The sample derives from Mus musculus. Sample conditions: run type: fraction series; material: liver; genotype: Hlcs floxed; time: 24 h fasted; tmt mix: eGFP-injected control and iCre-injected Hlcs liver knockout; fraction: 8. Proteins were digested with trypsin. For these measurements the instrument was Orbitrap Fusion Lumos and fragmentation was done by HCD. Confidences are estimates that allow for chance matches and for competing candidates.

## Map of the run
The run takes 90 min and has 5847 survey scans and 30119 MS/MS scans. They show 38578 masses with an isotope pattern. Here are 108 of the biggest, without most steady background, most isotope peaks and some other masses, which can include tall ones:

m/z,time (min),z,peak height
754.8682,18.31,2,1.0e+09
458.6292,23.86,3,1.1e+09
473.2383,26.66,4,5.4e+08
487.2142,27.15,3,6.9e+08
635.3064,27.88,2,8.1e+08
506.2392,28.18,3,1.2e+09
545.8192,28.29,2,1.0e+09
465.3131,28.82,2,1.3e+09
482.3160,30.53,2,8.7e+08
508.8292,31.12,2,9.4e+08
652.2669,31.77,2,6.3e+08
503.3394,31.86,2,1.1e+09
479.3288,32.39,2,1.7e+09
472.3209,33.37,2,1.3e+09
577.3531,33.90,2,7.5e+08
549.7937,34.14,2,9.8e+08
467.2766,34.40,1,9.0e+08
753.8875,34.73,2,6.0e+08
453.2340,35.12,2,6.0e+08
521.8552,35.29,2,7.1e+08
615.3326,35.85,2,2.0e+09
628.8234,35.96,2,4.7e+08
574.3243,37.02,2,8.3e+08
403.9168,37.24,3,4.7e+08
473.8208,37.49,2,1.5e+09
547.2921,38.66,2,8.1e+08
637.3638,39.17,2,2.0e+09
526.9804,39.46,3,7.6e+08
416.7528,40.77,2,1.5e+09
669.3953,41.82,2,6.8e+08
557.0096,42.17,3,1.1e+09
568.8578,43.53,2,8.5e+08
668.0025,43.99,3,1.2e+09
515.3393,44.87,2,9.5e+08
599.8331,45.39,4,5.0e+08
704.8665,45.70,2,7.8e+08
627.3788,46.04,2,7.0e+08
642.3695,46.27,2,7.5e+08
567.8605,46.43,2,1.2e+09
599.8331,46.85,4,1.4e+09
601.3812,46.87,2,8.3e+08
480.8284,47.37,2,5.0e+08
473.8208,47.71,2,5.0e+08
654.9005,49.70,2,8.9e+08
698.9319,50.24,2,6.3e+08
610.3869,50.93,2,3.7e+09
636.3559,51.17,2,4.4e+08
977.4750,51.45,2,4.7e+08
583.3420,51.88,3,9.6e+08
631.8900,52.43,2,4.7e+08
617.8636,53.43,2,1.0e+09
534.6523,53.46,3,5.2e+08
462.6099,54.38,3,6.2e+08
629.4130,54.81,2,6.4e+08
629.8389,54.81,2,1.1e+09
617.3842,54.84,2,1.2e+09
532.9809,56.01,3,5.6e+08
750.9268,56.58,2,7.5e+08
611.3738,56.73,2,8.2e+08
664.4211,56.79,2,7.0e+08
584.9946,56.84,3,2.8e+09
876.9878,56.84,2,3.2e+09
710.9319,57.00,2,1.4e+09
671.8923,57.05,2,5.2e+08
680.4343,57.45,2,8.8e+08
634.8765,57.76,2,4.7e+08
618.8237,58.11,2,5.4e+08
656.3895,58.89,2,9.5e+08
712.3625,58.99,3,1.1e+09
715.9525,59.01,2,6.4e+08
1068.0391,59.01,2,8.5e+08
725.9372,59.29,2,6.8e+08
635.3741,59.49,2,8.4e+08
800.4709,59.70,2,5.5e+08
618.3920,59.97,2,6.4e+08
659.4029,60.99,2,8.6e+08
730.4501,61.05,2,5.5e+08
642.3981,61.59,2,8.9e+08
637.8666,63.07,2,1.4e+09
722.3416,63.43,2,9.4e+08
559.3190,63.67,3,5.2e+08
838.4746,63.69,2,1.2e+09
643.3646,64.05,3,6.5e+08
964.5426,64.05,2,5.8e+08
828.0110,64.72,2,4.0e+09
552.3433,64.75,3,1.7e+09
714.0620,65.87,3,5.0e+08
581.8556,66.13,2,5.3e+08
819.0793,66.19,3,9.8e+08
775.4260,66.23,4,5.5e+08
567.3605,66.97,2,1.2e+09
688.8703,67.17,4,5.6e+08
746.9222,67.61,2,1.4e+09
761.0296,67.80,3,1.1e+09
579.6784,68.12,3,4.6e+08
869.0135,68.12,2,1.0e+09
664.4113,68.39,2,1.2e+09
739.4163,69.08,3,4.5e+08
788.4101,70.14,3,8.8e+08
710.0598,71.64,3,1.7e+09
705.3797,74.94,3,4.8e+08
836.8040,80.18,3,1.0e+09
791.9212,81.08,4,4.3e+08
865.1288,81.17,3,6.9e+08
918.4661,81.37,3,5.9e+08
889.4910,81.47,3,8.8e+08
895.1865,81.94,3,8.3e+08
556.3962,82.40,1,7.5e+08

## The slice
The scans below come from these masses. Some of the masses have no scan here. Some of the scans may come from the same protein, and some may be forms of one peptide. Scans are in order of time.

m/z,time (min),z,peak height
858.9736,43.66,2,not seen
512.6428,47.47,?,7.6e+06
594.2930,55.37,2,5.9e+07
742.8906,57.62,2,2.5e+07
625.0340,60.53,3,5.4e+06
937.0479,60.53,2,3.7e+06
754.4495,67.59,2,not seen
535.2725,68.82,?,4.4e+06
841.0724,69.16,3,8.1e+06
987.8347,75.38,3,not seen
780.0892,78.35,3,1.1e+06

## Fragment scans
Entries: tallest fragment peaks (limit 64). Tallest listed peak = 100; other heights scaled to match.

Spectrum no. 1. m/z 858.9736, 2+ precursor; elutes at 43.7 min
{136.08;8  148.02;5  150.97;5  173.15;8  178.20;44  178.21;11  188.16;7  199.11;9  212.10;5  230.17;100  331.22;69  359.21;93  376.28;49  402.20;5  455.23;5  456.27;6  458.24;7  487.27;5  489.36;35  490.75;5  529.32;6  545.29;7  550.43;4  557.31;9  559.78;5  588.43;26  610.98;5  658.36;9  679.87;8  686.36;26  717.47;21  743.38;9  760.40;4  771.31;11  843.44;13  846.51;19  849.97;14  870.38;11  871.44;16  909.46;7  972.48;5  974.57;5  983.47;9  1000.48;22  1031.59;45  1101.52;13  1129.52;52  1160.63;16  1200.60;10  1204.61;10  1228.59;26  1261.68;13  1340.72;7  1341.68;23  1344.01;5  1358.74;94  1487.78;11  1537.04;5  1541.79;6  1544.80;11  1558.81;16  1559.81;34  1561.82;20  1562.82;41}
Assignment: (tmt)-EPTEGQEEVLK(tmt)
Confidence: confident
Runners-up: none in contention
From: SWI/SNF complex subunit SMARCC2 (Smarcc2, Q6PDG5)
Fragment annotation: 199.11 (internal PT) | 230.17 (intact tag) | 331.22 (a1) | 359.21 (b1) | 376.28 (y1) | 456.27 (b2) | 489.36 (y2) | 529.32 (a3) | 557.31 (b3) | 588.43 (y3) | 658.36 (a4) | 679.87 (y10²⁺) | 686.36 (b4) | 717.47 (y4) | 743.38 (b5) | 843.44 (a6) | 846.51 (y5) | 849.97 (precursor-H2O²⁺) | 871.44 (b6) | 972.48 (a7) | 974.57 (y6) | 1000.48 (b7) | 1031.59 (y7) | 1101.52 (a8) | 1129.52 (b8) | 1160.63 (y8) | 1200.60 (a9) | 1228.59 (b9) | 1261.68 (y9) | 1340.72 (y10-H2O) | 1341.68 (b10) | 1358.74 (y10)

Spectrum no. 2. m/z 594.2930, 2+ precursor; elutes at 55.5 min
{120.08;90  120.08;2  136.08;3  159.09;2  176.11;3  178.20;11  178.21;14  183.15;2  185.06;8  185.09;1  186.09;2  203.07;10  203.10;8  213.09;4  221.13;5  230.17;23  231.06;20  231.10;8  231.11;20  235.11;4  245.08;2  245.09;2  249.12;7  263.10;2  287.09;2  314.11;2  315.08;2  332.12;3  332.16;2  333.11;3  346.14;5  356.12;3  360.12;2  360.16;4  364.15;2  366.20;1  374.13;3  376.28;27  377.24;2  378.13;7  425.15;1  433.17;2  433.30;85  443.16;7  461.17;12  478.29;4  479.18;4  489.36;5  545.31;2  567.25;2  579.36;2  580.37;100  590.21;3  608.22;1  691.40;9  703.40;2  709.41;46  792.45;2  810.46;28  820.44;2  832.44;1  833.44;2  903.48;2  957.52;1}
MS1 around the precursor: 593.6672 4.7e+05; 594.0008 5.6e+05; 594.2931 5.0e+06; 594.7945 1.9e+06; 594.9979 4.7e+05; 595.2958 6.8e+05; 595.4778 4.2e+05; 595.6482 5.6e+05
Assignment: DDFTEFGK(tmt)
Confidence: confident
Runners-up: none in contention
From: Eukaryotic translation initiation factor 3 subunit J-A (Eif3j1, Q3UGC7) (or a close relative)
Fragment annotation: 120.08 (immonium F) | 203.07 (a2) | 203.10 (internal TE-CO) | 213.09 (internal TE-H2O) | 221.13 (internal FT-CO) | 230.17 (intact tag) | 231.06 (b2) | 231.10 (internal TE) | 231.11 (internal FT-H2O) | 235.11 (internal DF-CO) | 249.12 (internal FT) | 263.10 (internal DF) | 346.14 (internal DFT-H2O) | 360.12 (b3-H2O) | 364.15 (internal DFT) | 376.28 (y1) | 378.13 (b3) | 433.30 (y2) | 461.17 (b4-H2O) | 479.18 (b4) | 580.37 (y3) | 590.21 (b5-H2O) | 608.22 (b5) | 691.40 (y4-H2O) | 709.41 (y4) | 792.45 (y5-H2O) | 810.46 (y5) | 957.52 (y6)

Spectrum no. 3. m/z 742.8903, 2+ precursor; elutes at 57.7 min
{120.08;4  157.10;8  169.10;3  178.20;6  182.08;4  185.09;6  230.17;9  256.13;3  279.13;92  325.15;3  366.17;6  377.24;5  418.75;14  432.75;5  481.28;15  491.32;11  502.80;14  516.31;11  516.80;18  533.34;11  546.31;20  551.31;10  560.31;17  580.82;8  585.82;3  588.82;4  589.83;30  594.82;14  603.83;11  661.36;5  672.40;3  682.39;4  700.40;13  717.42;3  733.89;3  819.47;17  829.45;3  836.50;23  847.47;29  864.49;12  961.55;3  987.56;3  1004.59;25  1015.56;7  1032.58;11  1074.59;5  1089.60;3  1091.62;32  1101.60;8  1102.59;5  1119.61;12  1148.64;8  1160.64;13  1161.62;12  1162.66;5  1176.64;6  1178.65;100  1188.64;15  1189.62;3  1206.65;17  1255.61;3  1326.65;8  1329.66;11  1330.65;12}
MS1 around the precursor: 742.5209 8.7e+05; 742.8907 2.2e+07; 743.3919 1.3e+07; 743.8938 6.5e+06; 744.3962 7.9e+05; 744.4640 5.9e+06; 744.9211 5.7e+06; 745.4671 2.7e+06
Assignment: (tmt)-FRPSFPASSPY
Confidence: confident
Runners-up: none in contention
From: Tripeptidyl-peptidase 1 (Tpp1, O89023)
Fragment annotation: 120.08 (immonium F) | 157.10 (internal PS-CO) | 169.10 (internal PA) | 182.08 (y1) | 185.09 (internal PS) | 230.17 (intact tag) | 256.13 (internal PAS) | 279.13 (y2) | 366.17 (y3) | 377.24 (b1) | 432.75 (b5²⁺) | 481.28 (b6²⁺) | 516.31 (b2-NH3) | 516.80 (b7²⁺) | 533.34 (b2) | 551.31 (b8-H2O²⁺) | 560.31 (b8²⁺) | 594.82 (b9-H2O²⁺) | 603.83 (b9²⁺) | 700.40 (b4-NH3) | 717.42 (b4) | 733.89 (precursor-H2O²⁺) | 836.50 (a5) | 847.47 (b5-NH3) | 864.49 (b5) | 961.55 (b6) | 1004.59 (a7) | 1015.56 (b7-NH3) | 1032.58 (b7) | 1091.62 (a8) | 1101.60 (b8-H2O) | 1102.59 (b8-NH3) | 1119.61 (b8) | 1178.65 (a9) | 1188.64 (b9-H2O) | 1189.62 (b9-NH3) | 1206.65 (b9)

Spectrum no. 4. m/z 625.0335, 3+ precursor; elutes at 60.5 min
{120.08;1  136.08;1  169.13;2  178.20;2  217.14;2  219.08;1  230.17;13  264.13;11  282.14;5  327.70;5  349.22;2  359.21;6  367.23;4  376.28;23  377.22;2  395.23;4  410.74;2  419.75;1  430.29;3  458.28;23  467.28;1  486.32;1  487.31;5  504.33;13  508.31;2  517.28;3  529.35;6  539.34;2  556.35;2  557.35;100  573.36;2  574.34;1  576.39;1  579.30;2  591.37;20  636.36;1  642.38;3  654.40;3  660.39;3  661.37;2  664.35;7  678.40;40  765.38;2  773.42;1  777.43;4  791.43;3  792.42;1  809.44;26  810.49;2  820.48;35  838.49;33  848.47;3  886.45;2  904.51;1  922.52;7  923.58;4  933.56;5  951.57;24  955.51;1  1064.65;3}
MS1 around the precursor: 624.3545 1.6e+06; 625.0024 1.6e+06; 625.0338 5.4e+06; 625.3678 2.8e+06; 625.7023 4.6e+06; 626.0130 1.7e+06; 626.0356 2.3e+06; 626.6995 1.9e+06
Assignment: (tmt)-EVVPPSIIMSSQK(tmt)
Confidence: confident
Runners-up: none in contention
From: NADH dehydrogenase [ubiquinone] 1 alpha subcomplex subunit 7 (Ndufa7, Q9Z1P6)
Fragment annotation: 219.08 (internal MS) | 230.17 (intact tag) | 264.13 (internal PPS-H2O) | 282.14 (internal PPS) | 359.21 (b1) | 376.28 (y1) | 395.23 (internal PPSI) | 430.29 (a2) | 458.28 (b2) | 486.32 (y2-H2O) | 487.31 (y2-NH3) | 504.33 (y2) | 508.31 (internal PPSII) | 529.35 (a3) | 539.34 (b3-H2O) | 557.35 (b3) | 573.36 (y3-H2O) | 574.34 (y3-NH3) | 591.37 (y3) | 654.40 (b4) | 660.39 (y4-H2O) | 661.37 (y4-NH3) | 678.40 (y4) | 791.43 (y5-H2O) | 792.42 (y5-NH3) | 809.44 (y5) | 810.49 (a6) | 820.48 (b6-H2O) | 838.49 (b6) | 904.51 (y6-H2O) | 922.52 (y6) | 923.58 (a7) | 933.56 (b7-H2O) | 951.57 (b7) | 1064.65 (b8)

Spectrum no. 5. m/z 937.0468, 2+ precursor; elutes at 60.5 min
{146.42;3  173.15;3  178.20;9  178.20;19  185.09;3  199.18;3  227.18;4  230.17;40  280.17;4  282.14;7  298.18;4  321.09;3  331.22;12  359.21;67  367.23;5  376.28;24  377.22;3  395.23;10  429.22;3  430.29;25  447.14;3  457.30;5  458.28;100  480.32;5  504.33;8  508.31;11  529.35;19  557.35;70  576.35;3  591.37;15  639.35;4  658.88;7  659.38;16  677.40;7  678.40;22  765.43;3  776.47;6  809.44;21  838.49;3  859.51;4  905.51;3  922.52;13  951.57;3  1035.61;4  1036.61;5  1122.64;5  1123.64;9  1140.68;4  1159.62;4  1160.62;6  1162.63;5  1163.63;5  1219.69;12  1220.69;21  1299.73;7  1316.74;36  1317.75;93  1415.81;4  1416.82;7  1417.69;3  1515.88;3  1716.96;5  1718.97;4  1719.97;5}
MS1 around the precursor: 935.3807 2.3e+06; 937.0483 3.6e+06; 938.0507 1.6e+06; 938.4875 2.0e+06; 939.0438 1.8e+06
The same neutral mass as scan 4, in a different charge state and at about the same time. Recurring here: scan 4's b6, b7, y1, y2, y3, y4, y5 and y6.
Assignment: (tmt)-EVVPPSIIMSSQK(tmt)
Confidence: confident
Runners-up: none in contention
From: NADH dehydrogenase [ubiquinone] 1 alpha subcomplex subunit 7 (Ndufa7, Q9Z1P6)
Fragment annotation: 185.09 (internal PS) | 199.18 (internal II-CO) | 227.18 (internal II) | 230.17 (intact tag) | 280.17 (internal PSI-H2O) | 282.14 (internal PPS) | 298.18 (internal PSI) | 331.22 (a1) | 359.21 (b1) | 376.28 (y1) | 395.23 (internal PPSI) | 430.29 (a2) | 458.28 (b2) | 504.33 (y2) | 508.31 (internal PPSII) | 529.35 (a3) | 557.35 (b3) | 591.37 (y3) | 639.35 (internal PPSIIM) | 658.88 (y10²⁺) | 678.40 (y4) | 809.44 (y5) | 838.49 (b6) | 922.52 (y6) | 951.57 (b7) | 1035.61 (y7) | 1036.61 (y7 iso1) | 1122.64 (y8) | 1219.69 (y9) | 1316.74 (y10) | 1415.81 (y11)

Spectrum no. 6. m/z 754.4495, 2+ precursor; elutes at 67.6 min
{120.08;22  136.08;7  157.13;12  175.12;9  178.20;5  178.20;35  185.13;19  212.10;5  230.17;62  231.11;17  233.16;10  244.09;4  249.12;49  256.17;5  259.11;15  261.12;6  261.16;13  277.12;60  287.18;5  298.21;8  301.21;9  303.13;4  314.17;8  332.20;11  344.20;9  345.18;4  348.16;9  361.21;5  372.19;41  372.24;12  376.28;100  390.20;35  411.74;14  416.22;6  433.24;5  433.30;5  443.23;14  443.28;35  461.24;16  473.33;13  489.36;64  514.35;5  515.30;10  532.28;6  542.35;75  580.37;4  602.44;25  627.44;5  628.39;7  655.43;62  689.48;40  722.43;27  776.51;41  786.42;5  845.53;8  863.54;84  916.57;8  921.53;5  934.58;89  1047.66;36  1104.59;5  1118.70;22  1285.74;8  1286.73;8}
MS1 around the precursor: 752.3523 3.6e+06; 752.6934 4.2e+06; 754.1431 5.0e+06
Assignment: EFLALASSSLLK(tmt)
Confidence: confident
Runners-up: none in contention
From: Nck-associated protein 1 (Nckap1, P28660)
Fragment annotation: 120.08 (immonium F) | 157.13 (internal LA-CO) | 185.13 (internal LA) | 230.17 (intact tag) | 233.16 (internal FL-CO) | 249.12 (a2) | 256.17 (internal ALA) | 259.11 (b2-H2O) | 261.16 (internal FL) | 277.12 (b2) | 298.21 (internal LAL) | 332.20 (internal FLA) | 372.19 (b3-H2O) | 376.28 (y1) | 390.20 (b3) | 433.24 (a4) | 443.23 (b4-H2O) | 461.24 (b4) | 489.36 (y2) | 602.44 (y3) | 689.48 (y4) | 776.51 (y5) | 845.53 (y6-H2O) | 863.54 (y6) | 916.57 (y7-H2O) | 934.58 (y7) | 1047.66 (y8) | 1118.70 (y9)

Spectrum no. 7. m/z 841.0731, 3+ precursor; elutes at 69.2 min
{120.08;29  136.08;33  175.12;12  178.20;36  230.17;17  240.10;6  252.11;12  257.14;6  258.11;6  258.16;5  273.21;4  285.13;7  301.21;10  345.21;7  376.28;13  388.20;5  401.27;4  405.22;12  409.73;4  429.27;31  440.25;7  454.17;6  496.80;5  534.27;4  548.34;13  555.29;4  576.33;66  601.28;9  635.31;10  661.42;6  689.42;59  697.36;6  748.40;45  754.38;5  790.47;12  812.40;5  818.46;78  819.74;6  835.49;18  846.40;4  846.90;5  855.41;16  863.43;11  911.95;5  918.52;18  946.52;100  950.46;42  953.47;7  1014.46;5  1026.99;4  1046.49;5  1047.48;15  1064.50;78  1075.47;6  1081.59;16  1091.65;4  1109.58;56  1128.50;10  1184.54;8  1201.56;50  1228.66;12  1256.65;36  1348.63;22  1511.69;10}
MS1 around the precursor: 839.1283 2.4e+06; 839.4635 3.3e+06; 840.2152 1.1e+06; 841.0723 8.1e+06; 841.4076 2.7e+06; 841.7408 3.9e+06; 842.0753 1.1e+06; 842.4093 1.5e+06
Assignment: (tmt)-AQFLEQYFHNSDLTEFM(ox)R
Confidence: confident
Runners-up: none in contention
From: Tripeptidyl-peptidase 1 (Tpp1, O89023)
Fragment annotation: 120.08 (immonium F) | 136.08 (immonium Y) | 175.12 (y1) | 230.17 (intact tag) | 240.10 (internal EQ-H2O) | 252.11 (internal HN) | 257.14 (internal FH-CO) | 258.11 (internal EQ) | 258.16 (y2-CH4SO) | 273.21 (a1) | 285.13 (internal FH) | 301.21 (b1) | 401.27 (a2) | 405.22 (y3-CH4SO) | 429.27 (b2) | 454.17 (internal HNSD) | 534.27 (y4-CH4SO) | 548.34 (a3) | 576.33 (b3) | 635.31 (y5-CH4SO) | 661.42 (a4) | 689.42 (b4) | 697.36 (b9²⁺) | 748.40 (y6-CH4SO) | 754.38 (b10²⁺) | 790.47 (a5) | 812.40 (y6) | 818.46 (b5) | 819.74 (precursor-CH4SO³⁺) | 846.40 (b12-H2O²⁺) | 846.90 (b12-NH3²⁺) | 855.41 (b12²⁺) | 863.43 (y7-CH4SO) | 911.95 (b13²⁺) | 918.52 (a6) | 946.52 (b6) | 950.46 (y8-CH4SO) | 953.47 (b14-H2O²⁺) | 1014.46 (y8) | 1026.99 (b15²⁺) | 1064.50 (y9-CH4SO) | 1081.59 (a7) | 1109.58 (b7) | 1128.50 (y9) | 1201.56 (y10-CH4SO) | 1228.66 (a8) | 1256.65 (b8) | 1348.63 (y11-CH4SO) | 1511.69 (y12-CH4SO)

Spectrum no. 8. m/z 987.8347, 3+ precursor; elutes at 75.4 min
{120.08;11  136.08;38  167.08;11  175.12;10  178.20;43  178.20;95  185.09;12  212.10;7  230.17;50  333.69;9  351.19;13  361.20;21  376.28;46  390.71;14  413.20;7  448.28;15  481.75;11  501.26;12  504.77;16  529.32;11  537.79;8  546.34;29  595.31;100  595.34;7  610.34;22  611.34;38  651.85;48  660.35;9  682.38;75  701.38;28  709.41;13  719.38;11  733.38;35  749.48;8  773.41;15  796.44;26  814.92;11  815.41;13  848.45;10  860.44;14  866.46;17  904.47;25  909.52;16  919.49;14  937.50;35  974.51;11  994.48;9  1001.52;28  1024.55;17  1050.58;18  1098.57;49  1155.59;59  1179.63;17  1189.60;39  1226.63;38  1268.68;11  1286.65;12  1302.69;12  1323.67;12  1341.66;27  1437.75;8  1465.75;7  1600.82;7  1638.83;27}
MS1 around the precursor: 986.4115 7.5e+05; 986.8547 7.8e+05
Assignment: (tmt)-FAYAPSALEGSPSLDAGPPPFGLEWR
Confidence: confident
Runners-up: none in contention
From: Tapasin (Tapbp, Q9R233)
Fragment annotation: 120.08 (immonium F) | 136.08 (immonium Y) | 167.08 (internal PS-H2O) | 175.12 (y1) | 185.09 (internal PS) | 230.17 (intact tag) | 361.20 (y2) | 413.20 (internal PSLD) | 448.28 (b2) | 501.26 (y8²⁺) | 611.34 (b3) | 660.35 (y5) | 682.38 (b4) | 848.45 (b6-H2O) | 866.46 (b6) | 904.47 (y7) | 919.49 (b7-H2O) | 937.50 (b7) | 1001.52 (y8) | 1050.58 (b8) | 1098.57 (y9) | 1155.59 (y10) | 1179.63 (b9) | 1226.63 (y11) | 1323.67 (b11) | 1341.66 (y12) | 1638.83 (y15)

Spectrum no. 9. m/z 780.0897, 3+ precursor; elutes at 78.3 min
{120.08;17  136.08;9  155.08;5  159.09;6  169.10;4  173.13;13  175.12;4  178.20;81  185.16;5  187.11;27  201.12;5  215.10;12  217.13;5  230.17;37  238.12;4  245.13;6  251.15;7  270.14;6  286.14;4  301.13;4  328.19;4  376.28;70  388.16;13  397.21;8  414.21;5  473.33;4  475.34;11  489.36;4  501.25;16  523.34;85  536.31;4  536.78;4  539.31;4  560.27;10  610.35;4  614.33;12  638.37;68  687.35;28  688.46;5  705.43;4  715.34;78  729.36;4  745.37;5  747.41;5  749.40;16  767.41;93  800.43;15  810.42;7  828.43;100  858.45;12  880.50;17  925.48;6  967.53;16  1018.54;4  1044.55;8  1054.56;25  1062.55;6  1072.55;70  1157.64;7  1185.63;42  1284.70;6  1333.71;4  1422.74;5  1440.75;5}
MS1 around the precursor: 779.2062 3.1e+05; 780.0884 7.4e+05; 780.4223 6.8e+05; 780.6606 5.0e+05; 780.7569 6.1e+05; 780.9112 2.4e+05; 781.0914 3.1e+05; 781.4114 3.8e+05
Assignment: DVLSYHIPFLVSSIEDFK(tmt)
Confidence: confident
Runners-up: none in contention
From: Nck-associated protein 1 (Nckap1, P28660)
Fragment annotation: 120.08 (immonium F) | 136.08 (immonium Y) | 173.13 (internal LS-CO) | 187.11 (a2) | 201.12 (internal LS) | 215.10 (b2) | 217.13 (internal PF-CO) | 230.17 (intact tag) | 245.13 (internal PF) | 251.15 (internal HI) | 301.13 (internal YH) | 328.19 (b3) | 376.28 (y1) | 388.16 (internal SYH) | 397.21 (b4-H2O) | 414.21 (internal YHI) | 501.25 (internal LSYH) | 523.34 (y2) | 536.78 (b9²⁺) | 560.27 (b5-H2O) | 638.37 (y3) | 687.35 (a6) | 715.34 (b6) | 747.41 (y11-NH3²⁺) | 749.40 (y4-H2O) | 767.41 (y4) | 800.43 (a7) | 810.42 (b7-H2O) | 828.43 (b7) | 880.50 (y5) | 925.48 (b8) | 967.53 (y6) | 1044.55 (a9) | 1054.56 (y7) | 1072.55 (b9) | 1157.64 (a10) | 1185.63 (b10) | 1284.70 (b11) | 1440.75 (b13-H2O)

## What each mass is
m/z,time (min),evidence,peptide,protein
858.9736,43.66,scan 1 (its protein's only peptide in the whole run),(tmt)-EPTEGQEEVLK(tmt),Smarcc2 (rests on one peptide)
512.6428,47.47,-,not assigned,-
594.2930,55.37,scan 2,DDFTEFGK(tmt),Eif3j1 (or a close relative)
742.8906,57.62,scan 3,(tmt)-FRPSFPASSPY,Tpp1
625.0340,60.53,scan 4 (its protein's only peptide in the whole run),(tmt)-EVVPPSIIMSSQK(tmt),Ndufa7 (rests on one peptide)
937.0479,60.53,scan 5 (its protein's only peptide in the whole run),(tmt)-EVVPPSIIMSSQK(tmt),Ndufa7 (rests on one peptide)
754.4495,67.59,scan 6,EFLALASSSLLK(tmt),Nckap1
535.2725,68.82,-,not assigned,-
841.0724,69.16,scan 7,(tmt)-AQFLEQYFHNSDLTEFM(ox)R,Tpp1
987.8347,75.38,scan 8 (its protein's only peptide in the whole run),(tmt)-FAYAPSALEGSPSLDAGPPPFGLEWR,Tapbp (rests on one peptide)
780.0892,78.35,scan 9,DVLSYHIPFLVSSIEDFK(tmt),Nckap1

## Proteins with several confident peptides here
- Scans 3 and 7: 2 peptides of Tripeptidyl-peptidase 1 (Tpp1, O89023). These scans cover residues 227-244 and 373-383 of its 562 residues.
- Scans 6 and 9: 2 peptides of Nck-associated protein 1 (Nckap1, P28660). These scans cover residues 926-943 and 1057-1068 of its 1128 residues.